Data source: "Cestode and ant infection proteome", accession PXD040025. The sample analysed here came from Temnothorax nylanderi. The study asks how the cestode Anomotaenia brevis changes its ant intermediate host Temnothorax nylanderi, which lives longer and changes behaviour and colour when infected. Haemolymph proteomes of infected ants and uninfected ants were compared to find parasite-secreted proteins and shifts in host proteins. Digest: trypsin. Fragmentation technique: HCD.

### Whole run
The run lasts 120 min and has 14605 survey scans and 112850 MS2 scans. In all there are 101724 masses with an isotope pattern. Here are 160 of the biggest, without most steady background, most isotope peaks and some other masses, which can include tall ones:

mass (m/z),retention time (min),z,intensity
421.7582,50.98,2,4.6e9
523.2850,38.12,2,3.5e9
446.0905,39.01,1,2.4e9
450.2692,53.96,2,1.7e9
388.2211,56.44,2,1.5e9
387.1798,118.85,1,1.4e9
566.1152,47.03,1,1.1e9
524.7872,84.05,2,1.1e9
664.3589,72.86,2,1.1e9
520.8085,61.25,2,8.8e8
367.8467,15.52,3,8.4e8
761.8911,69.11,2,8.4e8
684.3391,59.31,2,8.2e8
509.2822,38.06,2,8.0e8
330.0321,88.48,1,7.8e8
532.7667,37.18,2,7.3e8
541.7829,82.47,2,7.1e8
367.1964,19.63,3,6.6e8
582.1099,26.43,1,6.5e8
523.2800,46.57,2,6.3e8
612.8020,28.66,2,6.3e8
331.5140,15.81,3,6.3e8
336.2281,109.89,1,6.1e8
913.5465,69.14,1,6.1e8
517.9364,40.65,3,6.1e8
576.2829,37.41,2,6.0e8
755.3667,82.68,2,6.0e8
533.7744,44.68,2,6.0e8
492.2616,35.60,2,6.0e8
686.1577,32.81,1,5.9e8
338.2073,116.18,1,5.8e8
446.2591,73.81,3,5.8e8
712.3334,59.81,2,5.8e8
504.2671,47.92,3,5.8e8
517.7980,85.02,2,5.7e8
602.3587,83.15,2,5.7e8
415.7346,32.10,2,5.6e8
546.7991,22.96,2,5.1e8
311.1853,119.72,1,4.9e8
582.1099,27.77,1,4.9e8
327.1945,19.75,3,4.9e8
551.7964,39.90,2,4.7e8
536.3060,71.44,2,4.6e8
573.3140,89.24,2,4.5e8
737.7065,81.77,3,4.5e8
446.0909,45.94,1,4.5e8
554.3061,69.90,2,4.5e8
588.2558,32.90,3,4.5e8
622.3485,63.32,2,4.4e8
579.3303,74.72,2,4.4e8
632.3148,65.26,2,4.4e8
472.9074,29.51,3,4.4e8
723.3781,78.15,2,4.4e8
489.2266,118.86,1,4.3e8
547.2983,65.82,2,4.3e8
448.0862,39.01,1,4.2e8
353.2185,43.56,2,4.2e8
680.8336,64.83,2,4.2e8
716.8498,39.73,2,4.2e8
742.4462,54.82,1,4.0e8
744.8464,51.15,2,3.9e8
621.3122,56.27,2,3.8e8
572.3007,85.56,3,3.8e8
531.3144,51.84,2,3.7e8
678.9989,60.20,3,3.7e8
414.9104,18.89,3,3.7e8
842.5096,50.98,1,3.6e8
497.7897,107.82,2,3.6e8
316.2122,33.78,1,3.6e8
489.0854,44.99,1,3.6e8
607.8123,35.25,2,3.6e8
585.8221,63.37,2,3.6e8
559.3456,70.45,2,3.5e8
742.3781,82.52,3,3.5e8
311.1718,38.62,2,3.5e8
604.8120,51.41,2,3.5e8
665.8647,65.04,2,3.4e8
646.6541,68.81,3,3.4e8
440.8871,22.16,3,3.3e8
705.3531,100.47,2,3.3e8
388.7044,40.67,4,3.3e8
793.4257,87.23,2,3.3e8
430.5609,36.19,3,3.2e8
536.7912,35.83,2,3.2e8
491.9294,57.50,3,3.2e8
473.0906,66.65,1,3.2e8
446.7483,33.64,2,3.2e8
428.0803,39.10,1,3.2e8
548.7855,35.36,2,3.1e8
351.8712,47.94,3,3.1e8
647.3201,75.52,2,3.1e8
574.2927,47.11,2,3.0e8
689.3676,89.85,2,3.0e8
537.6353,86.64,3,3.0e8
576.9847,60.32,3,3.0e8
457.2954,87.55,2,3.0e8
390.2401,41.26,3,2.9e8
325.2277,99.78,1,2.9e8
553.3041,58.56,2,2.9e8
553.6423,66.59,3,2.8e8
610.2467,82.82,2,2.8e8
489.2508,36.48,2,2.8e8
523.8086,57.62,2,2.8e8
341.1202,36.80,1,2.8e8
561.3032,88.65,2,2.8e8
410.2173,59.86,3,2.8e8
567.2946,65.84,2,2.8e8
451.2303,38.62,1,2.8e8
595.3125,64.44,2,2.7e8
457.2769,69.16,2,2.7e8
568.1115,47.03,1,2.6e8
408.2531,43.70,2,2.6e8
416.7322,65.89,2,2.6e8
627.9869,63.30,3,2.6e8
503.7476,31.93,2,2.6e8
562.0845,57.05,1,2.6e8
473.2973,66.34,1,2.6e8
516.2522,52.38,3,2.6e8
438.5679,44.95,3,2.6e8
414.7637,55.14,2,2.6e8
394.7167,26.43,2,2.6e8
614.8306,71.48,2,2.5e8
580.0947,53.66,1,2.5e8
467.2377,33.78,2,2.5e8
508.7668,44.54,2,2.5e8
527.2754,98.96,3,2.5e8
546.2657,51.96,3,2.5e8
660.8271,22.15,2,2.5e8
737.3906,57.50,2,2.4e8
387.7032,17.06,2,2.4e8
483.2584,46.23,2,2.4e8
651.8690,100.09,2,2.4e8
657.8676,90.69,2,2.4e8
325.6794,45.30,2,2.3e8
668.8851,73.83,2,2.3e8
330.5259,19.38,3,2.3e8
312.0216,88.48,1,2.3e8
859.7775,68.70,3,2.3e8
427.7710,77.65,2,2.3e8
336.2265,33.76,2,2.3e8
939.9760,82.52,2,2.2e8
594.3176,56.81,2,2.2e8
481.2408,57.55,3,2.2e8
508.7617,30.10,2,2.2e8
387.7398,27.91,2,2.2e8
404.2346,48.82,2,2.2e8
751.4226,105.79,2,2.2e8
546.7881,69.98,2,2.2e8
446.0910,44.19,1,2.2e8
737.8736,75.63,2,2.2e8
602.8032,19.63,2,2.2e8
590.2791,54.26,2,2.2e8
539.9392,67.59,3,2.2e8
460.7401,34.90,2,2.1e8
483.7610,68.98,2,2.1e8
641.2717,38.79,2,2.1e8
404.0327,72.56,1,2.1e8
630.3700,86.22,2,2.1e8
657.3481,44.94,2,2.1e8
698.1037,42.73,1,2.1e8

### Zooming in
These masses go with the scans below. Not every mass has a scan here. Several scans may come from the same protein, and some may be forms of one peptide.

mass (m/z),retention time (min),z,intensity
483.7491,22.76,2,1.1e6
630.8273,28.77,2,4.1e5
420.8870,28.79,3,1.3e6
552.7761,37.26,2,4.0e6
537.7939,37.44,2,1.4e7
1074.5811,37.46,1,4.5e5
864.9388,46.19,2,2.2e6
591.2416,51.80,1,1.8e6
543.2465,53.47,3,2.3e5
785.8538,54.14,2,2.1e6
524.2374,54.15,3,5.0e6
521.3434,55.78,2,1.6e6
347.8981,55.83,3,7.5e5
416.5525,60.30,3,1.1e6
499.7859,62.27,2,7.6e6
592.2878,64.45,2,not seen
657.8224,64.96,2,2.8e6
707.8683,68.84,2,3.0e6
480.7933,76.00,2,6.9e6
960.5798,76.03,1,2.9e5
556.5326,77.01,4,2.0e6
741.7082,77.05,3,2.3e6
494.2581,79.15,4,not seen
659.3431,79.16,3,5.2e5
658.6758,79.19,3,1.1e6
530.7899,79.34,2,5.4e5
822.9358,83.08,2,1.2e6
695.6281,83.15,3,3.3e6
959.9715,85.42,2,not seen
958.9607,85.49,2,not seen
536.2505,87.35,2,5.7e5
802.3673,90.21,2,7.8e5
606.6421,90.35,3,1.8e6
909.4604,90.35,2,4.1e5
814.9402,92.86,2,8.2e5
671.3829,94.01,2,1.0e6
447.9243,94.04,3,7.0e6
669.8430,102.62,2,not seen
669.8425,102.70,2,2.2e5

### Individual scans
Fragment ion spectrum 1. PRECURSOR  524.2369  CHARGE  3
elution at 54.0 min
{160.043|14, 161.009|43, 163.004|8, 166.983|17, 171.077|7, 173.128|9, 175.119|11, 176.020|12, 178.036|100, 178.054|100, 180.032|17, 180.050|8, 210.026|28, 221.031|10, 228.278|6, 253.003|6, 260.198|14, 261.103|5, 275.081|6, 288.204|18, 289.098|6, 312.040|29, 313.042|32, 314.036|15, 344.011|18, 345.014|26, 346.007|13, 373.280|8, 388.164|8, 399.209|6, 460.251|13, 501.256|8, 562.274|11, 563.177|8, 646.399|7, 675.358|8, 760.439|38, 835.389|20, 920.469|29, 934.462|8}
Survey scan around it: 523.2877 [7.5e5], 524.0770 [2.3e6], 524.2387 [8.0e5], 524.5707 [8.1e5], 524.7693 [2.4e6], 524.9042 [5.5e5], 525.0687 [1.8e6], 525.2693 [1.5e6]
Annotated peaks: y1 +R 175.119, y3 +SH 399.209, y4 +Y 562.274, y5 +I 675.358, y6 +C[Carbamidomethyl] 835.389, y7 +V 934.462
What it could be:
1. SGEEAYVC[Carbamidomethyl]IYSHR | 90%
Source protein: ATP-citrate synthase (DBV15_03910, A0A4S2KU81, Temnothorax longispinosus)

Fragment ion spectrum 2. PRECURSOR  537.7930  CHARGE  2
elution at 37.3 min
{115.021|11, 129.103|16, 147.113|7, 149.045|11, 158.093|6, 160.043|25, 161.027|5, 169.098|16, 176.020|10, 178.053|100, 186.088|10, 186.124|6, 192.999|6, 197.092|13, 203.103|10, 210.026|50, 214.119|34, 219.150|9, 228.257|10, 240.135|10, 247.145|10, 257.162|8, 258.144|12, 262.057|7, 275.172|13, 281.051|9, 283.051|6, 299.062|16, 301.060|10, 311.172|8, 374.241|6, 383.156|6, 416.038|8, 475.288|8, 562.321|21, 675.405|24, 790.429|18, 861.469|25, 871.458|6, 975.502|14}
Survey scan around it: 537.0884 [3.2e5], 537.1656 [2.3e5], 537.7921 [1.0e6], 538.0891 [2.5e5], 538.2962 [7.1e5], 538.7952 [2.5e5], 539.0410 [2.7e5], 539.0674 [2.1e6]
Annotated peaks: y1 +K 147.113, y2 +Q 275.172, y3 +V 374.241, y4 +T 475.288, y5 +S 562.321, y6 +L 675.405, y7 +D 790.429, y8 +A 861.469, b2 +VN 214.119, y1-H2O 129.103, y2-NH3 258.144, b2-NH3 197.092, b4-NH3 383.156, a2 186.124, a3 257.162
What it could be:
1. VNADLSTVQK | 99%
Source protein: ATP-citrate synthase (DBV15_03910, A0A4S2KU81, Temnothorax longispinosus)

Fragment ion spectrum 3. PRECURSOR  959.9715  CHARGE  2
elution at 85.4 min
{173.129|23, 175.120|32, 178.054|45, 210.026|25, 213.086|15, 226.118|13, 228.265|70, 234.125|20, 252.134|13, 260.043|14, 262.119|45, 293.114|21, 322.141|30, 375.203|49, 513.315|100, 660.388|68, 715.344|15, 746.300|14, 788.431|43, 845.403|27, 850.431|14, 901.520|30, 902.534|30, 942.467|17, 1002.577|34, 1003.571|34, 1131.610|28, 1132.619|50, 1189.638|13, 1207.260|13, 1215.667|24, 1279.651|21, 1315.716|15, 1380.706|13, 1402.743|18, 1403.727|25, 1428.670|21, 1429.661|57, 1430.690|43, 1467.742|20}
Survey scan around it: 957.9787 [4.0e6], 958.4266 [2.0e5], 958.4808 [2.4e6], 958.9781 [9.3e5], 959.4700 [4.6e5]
Annotated peaks: y1 +R 175.120, y4 +PQI 513.315, y5 +F 660.388, y6 +Q 788.431, y7 +L 901.520, y8 +T 1002.577, y9 +E 1131.610, b3 +SAY 322.141, y12-CH4SO 1402.743, y8 M+1 1003.571, y9 M+1 1132.619
What it could be:
1. SAYESTM[Oxidation]ETLQFPQIR via the M+2 peak | 90%
Source protein: ATP-citrate synthase (DBV15_03910, A0A4S2KU81, Temnothorax longispinosus)

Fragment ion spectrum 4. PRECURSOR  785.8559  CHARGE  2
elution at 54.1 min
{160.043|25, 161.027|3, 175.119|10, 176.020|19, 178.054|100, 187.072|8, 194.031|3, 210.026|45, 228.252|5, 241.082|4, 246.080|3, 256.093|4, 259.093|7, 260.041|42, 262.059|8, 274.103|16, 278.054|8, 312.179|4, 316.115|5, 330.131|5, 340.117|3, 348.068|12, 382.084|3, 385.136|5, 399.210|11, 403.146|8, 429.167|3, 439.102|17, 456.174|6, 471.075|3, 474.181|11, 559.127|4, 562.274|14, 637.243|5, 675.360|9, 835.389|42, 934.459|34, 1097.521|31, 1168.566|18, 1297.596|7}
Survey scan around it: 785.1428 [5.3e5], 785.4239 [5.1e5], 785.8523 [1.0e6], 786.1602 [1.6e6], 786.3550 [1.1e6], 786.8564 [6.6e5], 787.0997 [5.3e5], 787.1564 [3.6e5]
Same neutral mass as scan 1, in a different charge state and at about the same time. Shared peaks include that scan's y1, y3, y4, y5, y6 and y7.
Annotated peaks: y1 +R 175.119, y2 +H 312.179, y3 +S 399.210, y4 +Y 562.274, y5 +I 675.360, y6 +C[Carbamidomethyl] 835.389, y7 +V 934.459, y8 +Y 1097.521, y9 +A 1168.566, y10 +E 1297.596, b3 +SGE 274.103, b4 +E 403.146, b5 +A 474.181, b6 +Y 637.243, b3-H2O 256.093, b4-H2O 385.136, b5-H2O 456.174, internal GE 187.072, internal EE-H2O 241.082, internal EE 259.093, internal GEE 316.115, internal EEA 330.131
What it could be:
1. SGEEAYVC[Carbamidomethyl]IYSHR | 99%
Source protein: ATP-citrate synthase (DBV15_03910, A0A4S2KU81, Temnothorax longispinosus)

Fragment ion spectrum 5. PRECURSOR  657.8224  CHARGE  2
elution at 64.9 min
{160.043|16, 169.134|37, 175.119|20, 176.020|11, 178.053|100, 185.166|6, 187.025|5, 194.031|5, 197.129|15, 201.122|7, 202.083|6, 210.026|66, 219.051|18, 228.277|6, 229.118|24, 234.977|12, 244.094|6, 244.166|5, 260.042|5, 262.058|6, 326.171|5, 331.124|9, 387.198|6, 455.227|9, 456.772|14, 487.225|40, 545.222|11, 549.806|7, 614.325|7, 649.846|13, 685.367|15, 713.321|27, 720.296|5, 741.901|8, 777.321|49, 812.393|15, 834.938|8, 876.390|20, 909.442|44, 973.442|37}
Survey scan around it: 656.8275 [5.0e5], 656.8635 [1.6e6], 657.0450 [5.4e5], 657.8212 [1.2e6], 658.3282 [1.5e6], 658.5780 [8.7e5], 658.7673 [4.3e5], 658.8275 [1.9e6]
Annotated peaks: y1 +R 175.119, y3 +PD 387.198, y6 +GEM[Oxidation] 720.296, y7 +G 777.321, y8 +V 876.390, y9 +P 973.442, y9²⁺ 487.225, b2 +LD 229.118, y7-CH4SO 713.321, y8-CH4SO 812.393, y9-CH4SO 909.442, y9-CH4SO²⁺ 455.227, a2 201.122, internal GGE 244.094, internal DIP 326.171
What it could be:
1. LDIPVGGEM[Oxidation]PDR | 99%
Source protein: ATP-citrate synthase (DBV15_03910, A0A4S2KU81, Temnothorax longispinosus)

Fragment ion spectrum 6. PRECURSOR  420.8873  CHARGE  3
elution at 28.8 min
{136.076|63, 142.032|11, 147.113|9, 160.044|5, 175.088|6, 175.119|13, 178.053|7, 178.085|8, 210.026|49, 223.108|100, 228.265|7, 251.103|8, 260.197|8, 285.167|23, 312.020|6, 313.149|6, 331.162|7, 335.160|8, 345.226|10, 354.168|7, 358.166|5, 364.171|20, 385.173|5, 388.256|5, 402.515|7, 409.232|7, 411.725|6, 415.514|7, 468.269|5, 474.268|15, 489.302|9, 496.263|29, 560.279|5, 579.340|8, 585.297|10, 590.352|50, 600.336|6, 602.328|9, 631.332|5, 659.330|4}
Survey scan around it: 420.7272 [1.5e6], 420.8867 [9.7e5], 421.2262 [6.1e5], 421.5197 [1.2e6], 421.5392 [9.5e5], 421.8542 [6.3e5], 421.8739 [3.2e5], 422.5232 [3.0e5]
Annotated peaks: y1 +R 175.119, y3 +GL 345.226, y4 +E 474.268, y5 +Q 602.328, b3 +RAG 285.167, b5 +PN 496.263, b6 +Y 659.330, y5-NH3 585.297, a5 468.269, a6 631.332, immonium Y 136.076
What it could be:
1. RAGPNYQEGLR | 99%
Source protein: ATP-citrate synthase (DBV15_03910, A0A4S2KU81, Temnothorax longispinosus)

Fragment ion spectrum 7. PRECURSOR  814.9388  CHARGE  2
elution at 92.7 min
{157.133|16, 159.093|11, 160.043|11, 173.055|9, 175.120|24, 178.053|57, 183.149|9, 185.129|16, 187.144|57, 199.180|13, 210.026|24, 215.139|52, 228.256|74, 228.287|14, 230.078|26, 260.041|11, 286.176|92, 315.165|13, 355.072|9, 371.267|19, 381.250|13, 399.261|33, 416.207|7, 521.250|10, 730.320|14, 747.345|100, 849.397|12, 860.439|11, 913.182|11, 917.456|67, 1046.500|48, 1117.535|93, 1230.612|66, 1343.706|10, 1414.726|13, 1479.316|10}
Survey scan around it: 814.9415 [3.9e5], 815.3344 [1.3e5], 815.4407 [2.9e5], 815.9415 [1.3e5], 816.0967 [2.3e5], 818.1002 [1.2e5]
Annotated peaks: y1 +R 175.120, y4 +NMT 521.250, y6 +PE 747.345, y7 +I 860.439, y8 +G 917.456, y9 +E 1046.500, y10 +A 1117.535, y11 +I 1230.612, y12 +I 1343.706, y13 +A 1414.726, b2 +TI 215.139, b3 +A 286.176, b4 +I 399.261, y6-NH3 730.320, b4-H2O 381.250, a2 187.144, a4 371.267, internal IA-CO 157.133, internal IA 185.129
What it could be:
1. TIAIIAEGIPENMTR | 99%
Source protein: ATP-citrate synthase (DBV15_03910, A0A4S2KU81, Temnothorax longispinosus)

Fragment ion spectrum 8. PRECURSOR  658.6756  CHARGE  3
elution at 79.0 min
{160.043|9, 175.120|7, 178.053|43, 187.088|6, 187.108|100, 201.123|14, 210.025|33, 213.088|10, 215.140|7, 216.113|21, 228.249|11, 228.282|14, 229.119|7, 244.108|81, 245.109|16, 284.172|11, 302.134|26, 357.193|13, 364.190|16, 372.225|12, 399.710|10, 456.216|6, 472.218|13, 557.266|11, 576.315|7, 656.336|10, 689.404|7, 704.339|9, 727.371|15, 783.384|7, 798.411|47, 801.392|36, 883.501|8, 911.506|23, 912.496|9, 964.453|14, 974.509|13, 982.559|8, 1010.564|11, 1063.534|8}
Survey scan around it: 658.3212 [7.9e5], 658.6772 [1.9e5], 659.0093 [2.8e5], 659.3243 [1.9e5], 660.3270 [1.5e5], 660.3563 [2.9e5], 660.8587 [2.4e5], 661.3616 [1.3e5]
Annotated peaks: y2 +HK 284.172, y4 +GD 456.216, y6 +FT 704.339, y7 +P 801.392, y8 +Y 964.453, y9 +V 1063.534, b5 557.266, b6 +V 656.336, b7 +A 727.371, b7²⁺ 364.190, b8 +A 798.411, b8²⁺ 399.710, b9 +I 911.506, b10 +V 1010.564, y7-H2O 783.384, a9 883.501
What it could be:
1. RSEPSVAAIVYPFTGDHK | 99%
Source protein: ATP-citrate synthase (DBV15_03910, A0A4S2KU81, Temnothorax longispinosus)

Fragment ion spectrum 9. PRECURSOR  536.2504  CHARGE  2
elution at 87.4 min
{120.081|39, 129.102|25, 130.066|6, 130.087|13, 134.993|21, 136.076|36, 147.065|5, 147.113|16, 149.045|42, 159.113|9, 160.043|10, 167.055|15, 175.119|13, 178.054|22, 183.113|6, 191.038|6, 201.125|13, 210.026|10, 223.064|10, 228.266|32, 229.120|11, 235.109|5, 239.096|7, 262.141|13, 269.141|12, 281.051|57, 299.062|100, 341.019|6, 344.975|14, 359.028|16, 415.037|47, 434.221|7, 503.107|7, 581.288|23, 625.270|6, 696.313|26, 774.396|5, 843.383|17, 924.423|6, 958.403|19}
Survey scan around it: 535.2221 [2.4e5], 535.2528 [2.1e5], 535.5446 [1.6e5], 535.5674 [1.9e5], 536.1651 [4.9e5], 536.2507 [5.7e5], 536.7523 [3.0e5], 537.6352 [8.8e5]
Annotated peaks: y1 +R 175.119, y3 +VC[Carbamidomethyl] 434.221, y4 +F 581.288, y5 +D 696.313, y6 +F 843.383, y7 +D 958.403, b2 +LD 229.120, a2 201.125, immonium F 120.081
What it could be:
1. LDFDFVC[Carbamidomethyl]R | 99%
Source protein: ATP-citrate synthase (DBV15_03910, A0A4S2KU81, Temnothorax longispinosus)

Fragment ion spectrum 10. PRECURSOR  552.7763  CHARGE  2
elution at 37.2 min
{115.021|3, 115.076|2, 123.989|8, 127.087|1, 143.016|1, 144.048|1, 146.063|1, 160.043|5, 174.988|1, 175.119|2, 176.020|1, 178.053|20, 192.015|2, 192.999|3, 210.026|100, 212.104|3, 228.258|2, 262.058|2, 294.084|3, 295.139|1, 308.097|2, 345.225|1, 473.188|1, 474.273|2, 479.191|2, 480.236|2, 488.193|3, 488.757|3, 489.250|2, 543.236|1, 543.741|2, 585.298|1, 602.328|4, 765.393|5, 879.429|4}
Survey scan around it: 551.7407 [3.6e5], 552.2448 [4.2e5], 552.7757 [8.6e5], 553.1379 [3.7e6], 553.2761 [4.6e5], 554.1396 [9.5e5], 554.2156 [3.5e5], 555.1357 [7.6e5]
Relative to scan 6, this peptide measures about 156.10 Da lighter. Shared peaks include scan 6's y1, y3, y4 and y5.
Annotated peaks: y1 +R 175.119, y3 +GL 345.225, y4 +E 474.273, y5 +Q 602.328, y6 +Y 765.393, y7 +N 879.429, y5-NH3 585.298, y8-NH3²⁺ 480.236
What it could be:
1. AGPNYQEGLR | 90%
Source protein: ATP-citrate synthase (DBV15_03910, A0A4S2KU81, Temnothorax longispinosus)

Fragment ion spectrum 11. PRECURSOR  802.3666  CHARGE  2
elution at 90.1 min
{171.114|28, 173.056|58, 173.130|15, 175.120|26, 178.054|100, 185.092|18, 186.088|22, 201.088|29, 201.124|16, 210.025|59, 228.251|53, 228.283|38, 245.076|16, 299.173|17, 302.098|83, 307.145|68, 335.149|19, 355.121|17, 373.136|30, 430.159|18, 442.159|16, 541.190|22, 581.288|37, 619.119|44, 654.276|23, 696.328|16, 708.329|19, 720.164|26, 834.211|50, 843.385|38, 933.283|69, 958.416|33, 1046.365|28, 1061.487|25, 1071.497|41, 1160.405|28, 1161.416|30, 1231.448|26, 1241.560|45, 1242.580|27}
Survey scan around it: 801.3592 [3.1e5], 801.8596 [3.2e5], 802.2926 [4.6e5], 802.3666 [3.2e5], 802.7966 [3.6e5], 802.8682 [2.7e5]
Against scan 9, the neutral mass is about 532.23 Da heavier. Recurring here: scan 9's y1, y4, y6 and y7.
Annotated peaks: y1 +R 175.120, y2 +C[Carbamidomethyl] 335.149, y4 +FV 581.288, y6 +FD 843.385, y7 +D 958.416, y8 +L 1071.497, b2 +AV 171.114, b3 +Q 299.173, y10-CH4SO 1241.560
What it could be:
1. AVQSM[Oxidation]LDFDFVC[Carbamidomethyl]R | 99%
Source protein: ATP-citrate synthase (DBV15_03910, A0A4S2KU81, Temnothorax longispinosus)

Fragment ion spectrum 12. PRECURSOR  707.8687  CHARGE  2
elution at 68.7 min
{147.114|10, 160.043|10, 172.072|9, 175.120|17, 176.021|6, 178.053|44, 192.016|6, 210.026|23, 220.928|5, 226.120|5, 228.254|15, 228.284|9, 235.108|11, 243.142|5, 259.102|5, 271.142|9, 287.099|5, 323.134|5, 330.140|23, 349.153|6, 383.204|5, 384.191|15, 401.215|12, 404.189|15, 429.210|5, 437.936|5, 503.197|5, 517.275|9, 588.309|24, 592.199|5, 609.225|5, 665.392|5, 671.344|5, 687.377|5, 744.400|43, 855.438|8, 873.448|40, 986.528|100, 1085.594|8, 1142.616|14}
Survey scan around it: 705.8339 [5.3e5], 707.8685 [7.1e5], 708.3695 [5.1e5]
Annotated peaks: y1 +R 175.120, y4 +GGD 404.189, y5 +I 517.275, y6 +A 588.309, y7 +V 687.377, y8 +G 744.400, y9 +E 873.448, y10 +L 986.528, y11 +V 1085.594, y12 +G 1142.616, b4 330.140, b5 +V 429.210, b7 +LE 671.344, y9-H2O 855.438, a5 401.215, internal NG 172.072, internal SNG 259.102, internal NGV 271.142
What it could be:
1. ASNGVLEGVAIGGDR | 99%
Source protein: ATP-citrate synthase (DBV15_03910, A0A4S2KU81, Temnothorax longispinosus)

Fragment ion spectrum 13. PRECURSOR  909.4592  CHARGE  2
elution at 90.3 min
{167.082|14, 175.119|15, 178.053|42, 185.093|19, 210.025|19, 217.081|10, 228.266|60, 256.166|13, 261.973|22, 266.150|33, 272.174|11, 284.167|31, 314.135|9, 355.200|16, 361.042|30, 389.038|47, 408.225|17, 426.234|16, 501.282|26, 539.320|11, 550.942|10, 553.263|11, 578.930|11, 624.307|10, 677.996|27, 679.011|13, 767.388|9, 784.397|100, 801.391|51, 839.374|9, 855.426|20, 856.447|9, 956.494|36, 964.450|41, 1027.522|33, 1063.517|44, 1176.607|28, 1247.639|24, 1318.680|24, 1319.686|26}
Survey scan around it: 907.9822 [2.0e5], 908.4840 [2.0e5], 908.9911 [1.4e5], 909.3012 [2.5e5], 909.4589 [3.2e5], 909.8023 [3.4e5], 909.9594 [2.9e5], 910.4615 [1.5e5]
Relative to scan 8, the neutral mass is about 156.10 Da lighter. Recurring here: scan 8's y2, y7, y8 and y9.
Annotated peaks: y2 +HK 284.167, y7 801.391, y8 +Y 964.450, y9 +V 1063.517, y10 +I 1176.607, y11 +A 1247.639, y12 +A 1318.680, b2 +SE 217.081, b3 +P 314.135, b6-H2O 553.263, b7-H2O 624.307, internal AAI 256.166, internal PSVA 355.200, internal PSVAA 426.234, internal PSVAAI 539.320, y12 M+1 1319.686
What it could be:
1. SEPSVAAIVYPFTGDHK | 99%
Source protein: ATP-citrate synthase (DBV15_03910, A0A4S2KU81, Temnothorax longispinosus)

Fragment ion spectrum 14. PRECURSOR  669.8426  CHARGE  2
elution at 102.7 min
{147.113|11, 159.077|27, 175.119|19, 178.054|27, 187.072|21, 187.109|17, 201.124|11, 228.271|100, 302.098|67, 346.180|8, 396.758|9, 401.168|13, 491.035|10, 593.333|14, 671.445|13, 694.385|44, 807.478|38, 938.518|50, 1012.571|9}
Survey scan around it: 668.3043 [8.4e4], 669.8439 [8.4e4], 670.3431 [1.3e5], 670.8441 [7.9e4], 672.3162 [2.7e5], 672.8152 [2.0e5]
Annotated peaks: y1 +R 175.119, y5 593.333, y6 +T 694.385, y7 +I 807.478, y8 +M 938.518, b2 +DA 187.072, b3 +D 302.098, b4 +V 401.168, a2 159.077, internal SL 201.124, internal MIT 346.180
What it could be:
1. DADVMITFASLR | 99%
Source protein: ATP-citrate synthase (DBV15_03910, A0A4S2KU81, Temnothorax longispinosus)

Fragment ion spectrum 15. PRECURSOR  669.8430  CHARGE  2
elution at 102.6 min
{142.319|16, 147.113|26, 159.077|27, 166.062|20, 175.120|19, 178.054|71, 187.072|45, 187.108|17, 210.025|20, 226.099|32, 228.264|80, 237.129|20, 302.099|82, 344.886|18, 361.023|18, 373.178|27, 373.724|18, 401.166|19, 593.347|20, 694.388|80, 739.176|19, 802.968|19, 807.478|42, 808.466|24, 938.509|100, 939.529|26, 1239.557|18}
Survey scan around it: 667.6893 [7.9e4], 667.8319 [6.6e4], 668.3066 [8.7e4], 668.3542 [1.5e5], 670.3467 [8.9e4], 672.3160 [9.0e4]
Same precursor as scan 14 and at about the same time. The peaks in common include scan 14's b2, b3, b4, y1, y5, y6, y7 and y8.
Annotated peaks: y1 +R 175.120, y5 593.347, y6 +T 694.388, y7 +I 807.478, y8 +M 938.509, b2 +DA 187.072, b3 +D 302.099, b4 +V 401.166, a2 159.077
What it could be:
1. DADVMITFASLR | 99%
Source protein: ATP-citrate synthase (DBV15_03910, A0A4S2KU81, Temnothorax longispinosus)

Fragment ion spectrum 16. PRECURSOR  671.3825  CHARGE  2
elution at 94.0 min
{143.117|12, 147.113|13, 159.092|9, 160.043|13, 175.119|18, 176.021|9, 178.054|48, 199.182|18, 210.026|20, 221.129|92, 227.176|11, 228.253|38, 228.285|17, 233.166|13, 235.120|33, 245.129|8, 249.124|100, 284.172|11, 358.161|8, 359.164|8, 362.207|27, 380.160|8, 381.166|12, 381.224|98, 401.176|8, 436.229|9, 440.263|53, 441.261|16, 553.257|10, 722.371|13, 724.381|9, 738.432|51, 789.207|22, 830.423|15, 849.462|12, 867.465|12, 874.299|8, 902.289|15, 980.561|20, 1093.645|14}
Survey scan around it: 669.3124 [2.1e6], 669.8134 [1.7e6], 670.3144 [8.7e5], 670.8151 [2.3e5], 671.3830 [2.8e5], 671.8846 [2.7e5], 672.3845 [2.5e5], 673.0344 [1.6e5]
Annotated peaks: y1 +K 147.113, y2 +H 284.172, y3 +P 381.224, y6 +PFI 738.432, y7 +E 867.465, y8 +I 980.561, y9 +I 1093.645, b2 +TF 249.124, b3 +I 362.207, y7-H2O 849.462, a2 221.129, internal II-CO 199.182, internal II 227.176, internal PH 235.120, internal PF 245.129
What it could be:
1. TFIIEPFIPHK | 99%
Source protein: ATP-citrate synthase (DBV15_03910, A0A4S2KU81, Temnothorax longispinosus)

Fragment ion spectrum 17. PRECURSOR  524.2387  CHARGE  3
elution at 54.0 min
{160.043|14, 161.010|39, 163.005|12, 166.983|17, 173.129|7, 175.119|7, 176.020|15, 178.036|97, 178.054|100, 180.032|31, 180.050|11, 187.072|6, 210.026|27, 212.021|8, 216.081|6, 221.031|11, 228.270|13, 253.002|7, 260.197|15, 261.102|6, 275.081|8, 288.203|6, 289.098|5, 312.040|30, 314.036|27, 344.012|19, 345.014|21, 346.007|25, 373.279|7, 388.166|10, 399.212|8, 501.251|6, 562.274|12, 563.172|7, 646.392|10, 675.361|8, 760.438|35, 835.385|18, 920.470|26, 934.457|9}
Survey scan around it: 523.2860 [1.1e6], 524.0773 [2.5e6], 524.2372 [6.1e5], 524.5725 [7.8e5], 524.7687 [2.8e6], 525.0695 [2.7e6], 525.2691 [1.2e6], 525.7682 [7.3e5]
Same neutral mass as scan 4, in a different charge state and at about the same time. Recurring here: that scan's y1, y3, y4, y5, y6 and y7.
Annotated peaks: y1 +R 175.119, y3 +SH 399.212, y4 +Y 562.274, y5 +I 675.361, y6 +C[Carbamidomethyl] 835.385, y7 +V 934.457
What it could be:
1. SGEEAYVC[Carbamidomethyl]IYSHR | 90%
Source protein: ATP-citrate synthase (DBV15_03910, A0A4S2KU81, Temnothorax longispinosus)

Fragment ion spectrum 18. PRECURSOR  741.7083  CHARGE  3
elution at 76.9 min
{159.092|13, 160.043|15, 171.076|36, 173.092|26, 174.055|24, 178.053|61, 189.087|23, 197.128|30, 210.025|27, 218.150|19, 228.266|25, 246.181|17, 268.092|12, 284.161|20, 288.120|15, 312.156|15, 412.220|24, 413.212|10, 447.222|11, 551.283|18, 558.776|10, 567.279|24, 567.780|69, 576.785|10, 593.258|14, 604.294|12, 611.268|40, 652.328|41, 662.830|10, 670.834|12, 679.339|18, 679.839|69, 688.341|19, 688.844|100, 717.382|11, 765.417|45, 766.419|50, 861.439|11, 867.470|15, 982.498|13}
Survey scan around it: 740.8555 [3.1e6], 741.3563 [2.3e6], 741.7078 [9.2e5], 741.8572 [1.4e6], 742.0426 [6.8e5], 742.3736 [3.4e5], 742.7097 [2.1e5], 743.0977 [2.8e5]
Annotated peaks: y2 +AK 218.150, y6 604.294, y7 +I 717.382, y13²⁺ 662.830, y16²⁺ +LFH 861.439, b2 +TA 173.092, b3 +D 288.120
What it could be:
1. TADTILFHHQGGIDIGDVDAK | 90%
Source protein: ATP-citrate synthase (DBV15_03910, A0A4S2KU81, Temnothorax longispinosus)

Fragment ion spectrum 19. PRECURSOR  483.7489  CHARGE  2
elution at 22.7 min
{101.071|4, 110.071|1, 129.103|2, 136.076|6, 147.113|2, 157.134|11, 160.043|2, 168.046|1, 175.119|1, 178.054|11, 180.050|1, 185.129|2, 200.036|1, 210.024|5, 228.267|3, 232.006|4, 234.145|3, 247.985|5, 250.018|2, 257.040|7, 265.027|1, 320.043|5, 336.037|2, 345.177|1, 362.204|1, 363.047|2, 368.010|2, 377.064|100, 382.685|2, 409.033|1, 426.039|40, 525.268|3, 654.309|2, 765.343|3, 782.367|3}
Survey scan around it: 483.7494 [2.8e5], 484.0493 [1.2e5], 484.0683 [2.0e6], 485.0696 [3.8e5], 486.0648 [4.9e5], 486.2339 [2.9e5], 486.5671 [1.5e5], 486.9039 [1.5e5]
Annotated peaks: y1 +K 147.113, y2 +S 234.145, y3 +Q 362.204, y4 +Y 525.268, y5 +E 654.309, y6 +Q 782.367, b2 +AL 185.129, y1-H2O 129.103, y3-NH3 345.177, y6-NH3 765.343, y6-H2O²⁺ 382.685, a2 157.134, immonium Q 101.071, immonium Y 136.076
What it could be:
1. ALQEYQSK | 99%
Source protein: ATP-citrate synthase (DBV15_03910, A0A4S2KU81, Temnothorax longispinosus)

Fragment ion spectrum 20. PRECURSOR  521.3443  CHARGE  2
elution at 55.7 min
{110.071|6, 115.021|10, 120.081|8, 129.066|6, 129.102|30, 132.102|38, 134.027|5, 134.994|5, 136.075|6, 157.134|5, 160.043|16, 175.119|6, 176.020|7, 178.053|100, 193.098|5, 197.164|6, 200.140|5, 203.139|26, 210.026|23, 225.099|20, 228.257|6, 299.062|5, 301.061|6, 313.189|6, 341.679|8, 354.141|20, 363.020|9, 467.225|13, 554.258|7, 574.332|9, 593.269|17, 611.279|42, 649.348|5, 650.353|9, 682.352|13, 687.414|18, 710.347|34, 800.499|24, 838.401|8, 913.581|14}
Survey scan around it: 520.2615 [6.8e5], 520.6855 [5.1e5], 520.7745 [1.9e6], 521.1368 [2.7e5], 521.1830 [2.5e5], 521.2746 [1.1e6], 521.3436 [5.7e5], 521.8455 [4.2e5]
Annotated peaks: y1 +R 175.119, y5 574.332, y6 +L 687.414, y7 +I 800.499, y8 +L 913.581
What it could be:
1. KLILSAQLR | 90%
Source protein: ATP-citrate synthase (DBV15_03910, A0A4S2KU81, Temnothorax longispinosus)

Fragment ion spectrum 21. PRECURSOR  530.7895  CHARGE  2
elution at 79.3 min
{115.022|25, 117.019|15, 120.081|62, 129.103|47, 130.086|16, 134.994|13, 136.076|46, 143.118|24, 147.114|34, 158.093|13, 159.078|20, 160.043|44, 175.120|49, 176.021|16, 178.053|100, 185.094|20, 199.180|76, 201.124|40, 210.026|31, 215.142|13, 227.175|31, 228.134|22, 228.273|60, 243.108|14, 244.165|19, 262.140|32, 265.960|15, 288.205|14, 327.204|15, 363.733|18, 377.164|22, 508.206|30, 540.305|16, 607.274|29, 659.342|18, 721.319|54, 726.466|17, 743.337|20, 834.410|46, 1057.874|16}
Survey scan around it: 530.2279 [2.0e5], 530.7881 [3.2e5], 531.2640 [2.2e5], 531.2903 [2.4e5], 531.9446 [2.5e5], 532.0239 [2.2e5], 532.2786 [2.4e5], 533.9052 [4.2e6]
Annotated peaks: y1 +K 147.114, y2 +D 262.140, y3 +D 377.164, y4 +M 508.206, y5 +V 607.274, y6 +N 721.319, y7 +I 834.410, b2 +LL 227.175, y1-H2O 129.103, y1-NH3 130.086, a2 199.180, internal INV 327.204
What it could be:
1. LLINVMDDK | 99%
Source protein: ATP-citrate synthase (DBV15_03910, A0A4S2KU81, Temnothorax longispinosus)

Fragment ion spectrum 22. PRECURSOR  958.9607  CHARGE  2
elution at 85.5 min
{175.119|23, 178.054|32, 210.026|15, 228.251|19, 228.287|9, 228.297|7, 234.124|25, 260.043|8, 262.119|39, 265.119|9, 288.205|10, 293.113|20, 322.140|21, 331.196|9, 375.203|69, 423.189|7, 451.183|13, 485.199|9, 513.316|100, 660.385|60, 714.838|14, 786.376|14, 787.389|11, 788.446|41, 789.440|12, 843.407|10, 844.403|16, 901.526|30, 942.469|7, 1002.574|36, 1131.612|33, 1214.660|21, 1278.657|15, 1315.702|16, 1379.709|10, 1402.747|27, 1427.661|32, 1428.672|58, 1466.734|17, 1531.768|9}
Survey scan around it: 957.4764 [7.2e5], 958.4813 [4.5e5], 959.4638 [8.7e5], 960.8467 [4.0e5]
Annotated peaks: y1 +R 175.119, y2 +I 288.205, y4 +PQ 513.316, y5 +F 660.385, y6 +Q 788.446, y7 +L 901.526, y8 +T 1002.574, y9 +E 1131.612, y10 +M[Oxidation] 1278.657, y11 +T 1379.709, y12 +S 1466.734, b3 +SAY 322.140, b4 +E 451.183, y10-CH4SO 1214.660, y11-CH4SO 1315.702, y13-CH4SO 1531.768, a4 423.189, internal YE-CO 265.119, internal YE 293.113
What it could be:
1. SAYESTM[Oxidation]ETLQFPQIR | 99%
Source protein: ATP-citrate synthase (DBV15_03910, A0A4S2KU81, Temnothorax longispinosus)

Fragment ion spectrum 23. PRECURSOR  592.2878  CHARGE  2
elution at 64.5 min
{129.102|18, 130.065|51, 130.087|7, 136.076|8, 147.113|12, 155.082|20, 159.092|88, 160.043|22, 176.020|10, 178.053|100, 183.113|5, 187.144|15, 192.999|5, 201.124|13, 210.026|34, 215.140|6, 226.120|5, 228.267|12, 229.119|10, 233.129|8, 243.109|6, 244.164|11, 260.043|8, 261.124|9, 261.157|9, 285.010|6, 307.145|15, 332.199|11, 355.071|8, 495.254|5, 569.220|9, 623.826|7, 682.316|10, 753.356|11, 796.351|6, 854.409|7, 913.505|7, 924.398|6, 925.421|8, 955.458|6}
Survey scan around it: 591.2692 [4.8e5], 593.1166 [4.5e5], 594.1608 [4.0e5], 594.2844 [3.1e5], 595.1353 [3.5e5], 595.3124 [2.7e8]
Annotated peaks: y1 +K 147.113, y2 +C[Carbamidomethyl] 307.145, y6 753.356, y7 +T 854.409, y8 +T 955.458, b2 +LD 229.119, y1-H2O 129.102, y1-NH3 130.087, a2 201.124
What it could be:
1. LDTTADFIC[Carbamidomethyl]K | 90%
Source protein: ATP-citrate synthase (DBV15_03910, A0A4S2KU81, Temnothorax longispinosus)

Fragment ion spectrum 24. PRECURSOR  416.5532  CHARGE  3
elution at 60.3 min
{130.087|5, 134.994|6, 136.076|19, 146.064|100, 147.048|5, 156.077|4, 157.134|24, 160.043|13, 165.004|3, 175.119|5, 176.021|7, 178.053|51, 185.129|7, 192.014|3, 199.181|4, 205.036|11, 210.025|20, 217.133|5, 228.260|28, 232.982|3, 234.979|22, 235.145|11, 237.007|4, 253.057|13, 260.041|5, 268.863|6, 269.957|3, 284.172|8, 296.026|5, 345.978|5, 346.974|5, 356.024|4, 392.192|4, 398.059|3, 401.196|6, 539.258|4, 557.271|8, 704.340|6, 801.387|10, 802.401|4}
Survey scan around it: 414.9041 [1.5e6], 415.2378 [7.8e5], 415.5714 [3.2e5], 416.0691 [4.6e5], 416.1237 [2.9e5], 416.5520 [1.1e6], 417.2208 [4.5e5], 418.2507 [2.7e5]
Relative to scan 8, this peptide measures about 726.37 Da lighter. The peaks in common include scan 8's y2, y6 and y7.
Annotated peaks: y2 +HK 284.172, y5 +TGD 557.271, y6 +F 704.340, y7 +P 801.387, y7²⁺ 401.196, b2 +AI 185.129, y1-NH3 130.087, y5-H2O 539.258, y7-H2O²⁺ 392.192, a2 157.134, immonium Y 136.076
What it could be:
1. AIVYPFTGDHK | 99%
Source protein: ATP-citrate synthase (DBV15_03910, A0A4S2KU81, Temnothorax longispinosus)

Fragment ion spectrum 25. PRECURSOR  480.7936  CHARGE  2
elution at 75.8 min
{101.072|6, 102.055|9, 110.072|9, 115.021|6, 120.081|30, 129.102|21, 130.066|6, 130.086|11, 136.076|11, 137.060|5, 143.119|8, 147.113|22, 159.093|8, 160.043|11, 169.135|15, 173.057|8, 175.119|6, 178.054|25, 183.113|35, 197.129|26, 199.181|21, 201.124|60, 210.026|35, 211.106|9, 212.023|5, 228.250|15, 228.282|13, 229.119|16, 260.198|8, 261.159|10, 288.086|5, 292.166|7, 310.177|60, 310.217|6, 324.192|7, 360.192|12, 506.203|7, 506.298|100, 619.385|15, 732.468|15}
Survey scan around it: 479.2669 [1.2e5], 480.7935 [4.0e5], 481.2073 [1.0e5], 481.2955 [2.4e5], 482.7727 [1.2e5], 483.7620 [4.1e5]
Annotated peaks: y1 +K 147.113, y2 +Y 310.177, y4 +PV 506.298, y5 +I 619.385, y6 +L 732.468, b2 +EV 229.119, y1-H2O 129.102, y1-NH3 130.086, y2-H2O 292.166, b2-H2O 211.106, b3-H2O 324.192, a1 102.055, a2 201.124, internal PV-CO 169.135, internal PV 197.129, internal PVY 360.192, immonium Y 136.076
What it could be:
1. EVLIPVYK | 99%
Source protein: ATP-citrate synthase (DBV15_03910, A0A4S2KU81, Temnothorax longispinosus)

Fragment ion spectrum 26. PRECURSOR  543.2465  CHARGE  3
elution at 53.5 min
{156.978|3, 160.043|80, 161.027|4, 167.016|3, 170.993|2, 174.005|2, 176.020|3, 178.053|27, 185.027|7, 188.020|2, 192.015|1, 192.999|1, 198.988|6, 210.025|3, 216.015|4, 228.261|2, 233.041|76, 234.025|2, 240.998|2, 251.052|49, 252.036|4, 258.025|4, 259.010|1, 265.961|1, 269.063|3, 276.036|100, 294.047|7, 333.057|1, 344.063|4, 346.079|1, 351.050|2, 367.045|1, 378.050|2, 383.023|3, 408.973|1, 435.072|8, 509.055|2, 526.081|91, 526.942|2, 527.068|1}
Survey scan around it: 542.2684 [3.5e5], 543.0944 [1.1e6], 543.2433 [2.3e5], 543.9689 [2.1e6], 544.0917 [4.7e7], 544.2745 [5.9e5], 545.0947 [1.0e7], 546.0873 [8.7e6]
Annotated peaks: -
What it could be:
1. [Carbamidomethyl]-SGEEAYVC[Carbamidomethyl]IYSHR | 15%
2. SGEEAYVC[Carbamidomethyl]IYSH[Carbamidomethyl]R | 10%
3. none of these | 75%
The peaks do not settle the modification site.
Source protein: ATP-citrate synthase (DBV15_03910, A0A4S2KU81, Temnothorax longispinosus), if the peptide is right

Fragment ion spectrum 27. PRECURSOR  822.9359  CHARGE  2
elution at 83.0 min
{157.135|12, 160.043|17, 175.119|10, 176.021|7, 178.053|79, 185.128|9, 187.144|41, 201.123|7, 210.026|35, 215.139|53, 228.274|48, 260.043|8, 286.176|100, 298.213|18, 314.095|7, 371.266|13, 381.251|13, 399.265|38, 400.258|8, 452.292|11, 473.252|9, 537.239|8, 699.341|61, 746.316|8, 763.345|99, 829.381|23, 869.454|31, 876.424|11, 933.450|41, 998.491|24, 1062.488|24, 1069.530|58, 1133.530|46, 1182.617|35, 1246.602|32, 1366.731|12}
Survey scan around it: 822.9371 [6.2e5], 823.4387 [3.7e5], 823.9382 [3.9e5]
Relative to scan 7, the neutral mass is about 15.99 Da heavier. The peaks in common include scan 7's b2, b3, b4 and y1. Moved by the same mass: scan 7's y4 to 537.239, y6 to 763.345, y7 to 876.424, y8 to 933.450, y9 to 1062.488.
Annotated peaks: y1 +R 175.119, y4 +NM[Oxidation]T 537.239, y6 +PE 763.345, y7 +I 876.424, y8 +G 933.450, y9 +E 1062.488, y10 +A 1133.530, y11 +I 1246.602, b2 +TI 215.139, b3 +A 286.176, b4 +I 399.265, y6-CH4SO 699.341, y6-NH3 746.316, y8-CH4SO 869.454, y9-CH4SO 998.491, y10-CH4SO 1069.530, y11-CH4SO 1182.617, y13-CH4SO 1366.731, b4-H2O 381.251, a2 187.144, a4 371.266, internal IA-CO 157.135, internal IA 185.128, internal IAI 298.213
What it could be:
1. TIAIIAEGIPENM[Oxidation]TR | 99%
Source protein: ATP-citrate synthase (DBV15_03910, A0A4S2KU81, Temnothorax longispinosus)

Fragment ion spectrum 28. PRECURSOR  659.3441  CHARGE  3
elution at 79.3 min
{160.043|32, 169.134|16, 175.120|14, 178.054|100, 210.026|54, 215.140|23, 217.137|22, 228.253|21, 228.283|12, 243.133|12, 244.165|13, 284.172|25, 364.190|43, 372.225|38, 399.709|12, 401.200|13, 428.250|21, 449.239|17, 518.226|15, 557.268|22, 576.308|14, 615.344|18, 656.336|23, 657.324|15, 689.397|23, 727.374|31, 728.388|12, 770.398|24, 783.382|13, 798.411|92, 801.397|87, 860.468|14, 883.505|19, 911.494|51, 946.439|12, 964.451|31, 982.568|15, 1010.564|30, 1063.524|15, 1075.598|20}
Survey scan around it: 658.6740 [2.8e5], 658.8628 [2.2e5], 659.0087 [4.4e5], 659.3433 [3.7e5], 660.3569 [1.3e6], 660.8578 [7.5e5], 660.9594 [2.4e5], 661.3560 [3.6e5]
Annotated peaks: y2 +HK 284.172, y7 801.397, y7²⁺ 401.200, y8 +Y 964.451, y9 +V 1063.524, b5 557.268, b6 +V 656.336, b7 +A 727.374, b7²⁺ 364.190, b8 +A 798.411, b8²⁺ 399.709, b9 +I 911.494, b10 +V 1010.564, y7-H2O 783.382, y8-H2O 946.439, a9 883.505, a10 982.568, internal PFTGD 518.226
What it could be:
1. RSEPSVAAIVYPFTGDHK via the M+2 peak | 90%
Source protein: ATP-citrate synthase (DBV15_03910, A0A4S2KU81, Temnothorax longispinosus)

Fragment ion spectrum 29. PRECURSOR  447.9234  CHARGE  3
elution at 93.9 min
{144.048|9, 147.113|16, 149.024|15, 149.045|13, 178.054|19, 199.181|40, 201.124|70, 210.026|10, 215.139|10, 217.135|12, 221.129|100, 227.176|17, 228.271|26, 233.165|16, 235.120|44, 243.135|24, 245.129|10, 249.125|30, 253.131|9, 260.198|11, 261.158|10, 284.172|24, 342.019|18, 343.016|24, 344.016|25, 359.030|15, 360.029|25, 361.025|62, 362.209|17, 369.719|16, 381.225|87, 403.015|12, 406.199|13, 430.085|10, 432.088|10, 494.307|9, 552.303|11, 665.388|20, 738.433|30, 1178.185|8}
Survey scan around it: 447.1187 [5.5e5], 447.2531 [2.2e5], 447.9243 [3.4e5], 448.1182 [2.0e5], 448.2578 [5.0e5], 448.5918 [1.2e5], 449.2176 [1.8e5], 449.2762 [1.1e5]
Same neutral mass as scan 16, at another charge and at about the same time. Shared peaks include scan 16's b2, b3, y1, y2, y3 and y6.
Annotated peaks: y1 +K 147.113, y2 +H 284.172, y3 +P 381.225, y4 +I 494.307, y6 +PF 738.433, y6²⁺ 369.719, b2 +TF 249.125, b3 +I 362.209, a2 221.129
What it could be:
1. TFIIEPFIPHK | 99%
Source protein: ATP-citrate synthase (DBV15_03910, A0A4S2KU81, Temnothorax longispinosus)

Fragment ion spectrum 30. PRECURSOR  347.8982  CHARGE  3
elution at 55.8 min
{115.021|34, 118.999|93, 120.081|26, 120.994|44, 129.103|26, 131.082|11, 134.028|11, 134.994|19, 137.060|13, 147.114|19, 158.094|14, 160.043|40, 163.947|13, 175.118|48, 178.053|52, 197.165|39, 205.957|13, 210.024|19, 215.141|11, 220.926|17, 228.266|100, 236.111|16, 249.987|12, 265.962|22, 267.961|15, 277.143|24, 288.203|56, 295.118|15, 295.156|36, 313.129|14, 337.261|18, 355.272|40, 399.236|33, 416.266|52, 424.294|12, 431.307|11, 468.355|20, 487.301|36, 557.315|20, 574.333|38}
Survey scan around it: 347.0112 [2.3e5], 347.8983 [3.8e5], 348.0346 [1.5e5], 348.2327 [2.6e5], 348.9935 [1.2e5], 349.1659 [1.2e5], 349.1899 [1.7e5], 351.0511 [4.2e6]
Annotated peaks: y1 +R 175.118, y2 +L 288.203, y3 +Q 416.266, y4 +A 487.301, y5 +S 574.333, b3 +KLI 355.272, b4 +L 468.355, y1-NH3 158.094, y3-NH3 399.236, b3-H2O 337.261
What it could be:
1. KLILSAQLR | 99%
Source protein: ATP-citrate synthase (DBV15_03910, A0A4S2KU81, Temnothorax longispinosus)

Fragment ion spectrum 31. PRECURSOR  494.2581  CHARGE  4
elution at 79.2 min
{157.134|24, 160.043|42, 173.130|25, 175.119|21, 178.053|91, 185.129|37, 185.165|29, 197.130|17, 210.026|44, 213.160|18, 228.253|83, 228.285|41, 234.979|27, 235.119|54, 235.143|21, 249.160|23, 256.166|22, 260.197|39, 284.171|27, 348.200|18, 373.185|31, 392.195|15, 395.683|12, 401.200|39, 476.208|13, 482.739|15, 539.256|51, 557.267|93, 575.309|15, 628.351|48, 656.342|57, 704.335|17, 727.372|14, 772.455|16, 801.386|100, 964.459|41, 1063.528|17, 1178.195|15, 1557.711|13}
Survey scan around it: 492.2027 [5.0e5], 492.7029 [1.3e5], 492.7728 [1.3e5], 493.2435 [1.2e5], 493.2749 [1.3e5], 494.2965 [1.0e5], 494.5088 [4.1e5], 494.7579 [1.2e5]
Same neutral mass as scan 8, at another charge and at about the same time. The peaks in common include scan 8's b5, b6, b7, y2, y6, y7, y8 and y9.
Annotated peaks: y2 +HK 284.171, y6 704.335, y7 +P 801.386, y7²⁺ 401.200, y8 +Y 964.459, y8²⁺ 482.739, y9 +V 1063.528, b3 +RSE 373.185, b5 +PS 557.267, b6 +V 656.342, b7 +A 727.372, y7-H2O²⁺ 392.195, b5-H2O 539.256, internal AAI 256.166
What it could be:
1. RSEPSVAAIVYPFTGDHK | 99%
Source protein: ATP-citrate synthase (DBV15_03910, A0A4S2KU81, Temnothorax longispinosus)

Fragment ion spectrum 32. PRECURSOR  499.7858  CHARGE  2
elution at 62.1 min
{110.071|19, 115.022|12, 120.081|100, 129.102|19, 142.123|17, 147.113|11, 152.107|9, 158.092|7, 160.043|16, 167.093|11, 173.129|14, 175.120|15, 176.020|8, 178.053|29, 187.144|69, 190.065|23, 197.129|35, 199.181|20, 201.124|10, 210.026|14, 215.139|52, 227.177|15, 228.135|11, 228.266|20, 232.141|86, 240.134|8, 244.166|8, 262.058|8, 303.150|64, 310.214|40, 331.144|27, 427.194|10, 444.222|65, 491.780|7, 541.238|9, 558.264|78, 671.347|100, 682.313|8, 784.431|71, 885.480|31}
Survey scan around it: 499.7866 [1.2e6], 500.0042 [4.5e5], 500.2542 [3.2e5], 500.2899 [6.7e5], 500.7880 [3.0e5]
Annotated peaks: y1 +R 175.120, y2 +G 232.141, y4 +PD 444.222, y5 +N 558.264, y6 +L 671.347, y7 +I 784.431, y8 +T 885.480, b2 +LT 215.139, y1-NH3 158.092, y4-NH3 427.194, y5-NH3 541.238, b2-H2O 197.129, b3-H2O 310.214, a2 187.144, internal IL-CO 199.181, internal IL 227.177, internal LN 228.135
What it could be:
1. LTILNPDGR | 99%
Source protein: ATP-citrate synthase (DBV15_03910, A0A4S2KU81, Temnothorax longispinosus)

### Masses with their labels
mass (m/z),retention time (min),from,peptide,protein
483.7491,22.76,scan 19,ALQEYQSK,ATP-citrate synthase (A0A4S2KU81)
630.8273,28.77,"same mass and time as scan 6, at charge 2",RAGPNYQEGLR,ATP-citrate synthase (A0A4S2KU81)
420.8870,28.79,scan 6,RAGPNYQEGLR,ATP-citrate synthase (A0A4S2KU81)
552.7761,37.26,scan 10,AGPNYQEGLR,ATP-citrate synthase (A0A4S2KU81)
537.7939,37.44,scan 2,VNADLSTVQK,ATP-citrate synthase (A0A4S2KU81)
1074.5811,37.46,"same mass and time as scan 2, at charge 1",VNADLSTVQK,ATP-citrate synthase (A0A4S2KU81)
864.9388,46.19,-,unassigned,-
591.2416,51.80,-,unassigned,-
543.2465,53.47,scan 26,[Carbamidomethyl]-SGEEAYVC[Carbamidomethyl]IYSHR (only a guess),"ATP-citrate synthase (A0A4S2KU81), if the peptide is right"
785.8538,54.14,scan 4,SGEEAYVC[Carbamidomethyl]IYSHR,ATP-citrate synthase (A0A4S2KU81)
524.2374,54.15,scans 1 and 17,SGEEAYVC[Carbamidomethyl]IYSHR,ATP-citrate synthase (A0A4S2KU81)
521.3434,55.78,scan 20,KLILSAQLR,ATP-citrate synthase (A0A4S2KU81)
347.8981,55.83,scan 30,KLILSAQLR,ATP-citrate synthase (A0A4S2KU81)
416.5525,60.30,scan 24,AIVYPFTGDHK,ATP-citrate synthase (A0A4S2KU81)
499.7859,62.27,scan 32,LTILNPDGR,ATP-citrate synthase (A0A4S2KU81)
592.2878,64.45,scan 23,LDTTADFIC[Carbamidomethyl]K,ATP-citrate synthase (A0A4S2KU81)
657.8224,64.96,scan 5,LDIPVGGEM[Oxidation]PDR,ATP-citrate synthase (A0A4S2KU81)
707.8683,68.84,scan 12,ASNGVLEGVAIGGDR,ATP-citrate synthase (A0A4S2KU81)
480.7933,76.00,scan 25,EVLIPVYK,ATP-citrate synthase (A0A4S2KU81)
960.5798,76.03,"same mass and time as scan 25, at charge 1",EVLIPVYK,ATP-citrate synthase (A0A4S2KU81)
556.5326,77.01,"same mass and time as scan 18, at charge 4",TADTILFHHQGGIDIGDVDAK,ATP-citrate synthase (A0A4S2KU81)
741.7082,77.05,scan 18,TADTILFHHQGGIDIGDVDAK,ATP-citrate synthase (A0A4S2KU81)
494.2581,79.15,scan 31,RSEPSVAAIVYPFTGDHK,ATP-citrate synthase (A0A4S2KU81)
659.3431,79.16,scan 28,RSEPSVAAIVYPFTGDHK via the M+2 peak,ATP-citrate synthase (A0A4S2KU81)
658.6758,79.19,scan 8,RSEPSVAAIVYPFTGDHK,ATP-citrate synthase (A0A4S2KU81)
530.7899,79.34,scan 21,LLINVMDDK,ATP-citrate synthase (A0A4S2KU81)
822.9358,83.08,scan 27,TIAIIAEGIPENM[Oxidation]TR,ATP-citrate synthase (A0A4S2KU81)
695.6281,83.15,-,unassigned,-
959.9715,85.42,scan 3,SAYESTM[Oxidation]ETLQFPQIR via the M+2 peak,ATP-citrate synthase (A0A4S2KU81)
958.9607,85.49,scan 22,SAYESTM[Oxidation]ETLQFPQIR,ATP-citrate synthase (A0A4S2KU81)
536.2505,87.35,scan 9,LDFDFVC[Carbamidomethyl]R,ATP-citrate synthase (A0A4S2KU81)
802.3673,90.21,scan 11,AVQSM[Oxidation]LDFDFVC[Carbamidomethyl]R,ATP-citrate synthase (A0A4S2KU81)
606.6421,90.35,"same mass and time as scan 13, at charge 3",SEPSVAAIVYPFTGDHK,ATP-citrate synthase (A0A4S2KU81)
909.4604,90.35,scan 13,SEPSVAAIVYPFTGDHK,ATP-citrate synthase (A0A4S2KU81)
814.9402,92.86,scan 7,TIAIIAEGIPENMTR,ATP-citrate synthase (A0A4S2KU81)
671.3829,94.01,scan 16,TFIIEPFIPHK,ATP-citrate synthase (A0A4S2KU81)
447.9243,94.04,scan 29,TFIIEPFIPHK,ATP-citrate synthase (A0A4S2KU81)
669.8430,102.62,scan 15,DADVMITFASLR,ATP-citrate synthase (A0A4S2KU81)
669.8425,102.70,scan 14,DADVMITFASLR,ATP-citrate synthase (A0A4S2KU81)

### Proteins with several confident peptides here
- Scans 1, 2, 3, 4, 5, 6, 7, 8, 9, 10, 11, 12, 13, 14, 15, 16, 17, 18, 19, 20, 21, 22, 23, 24, 25, 27, 28, 29, 30, 31 and 32: 22 peptides of ATP-citrate synthase (DBV15_03910, A0A4S2KU81, Temnothorax longispinosus). These scans cover residues 73-82, 103-147, 151-162, 169-177, 221-230, 266-274, 360-367, 379-389, 496-526, 535-542, 553-604 and 665-679 of its 1092 residues. Scan 26 may belong here too.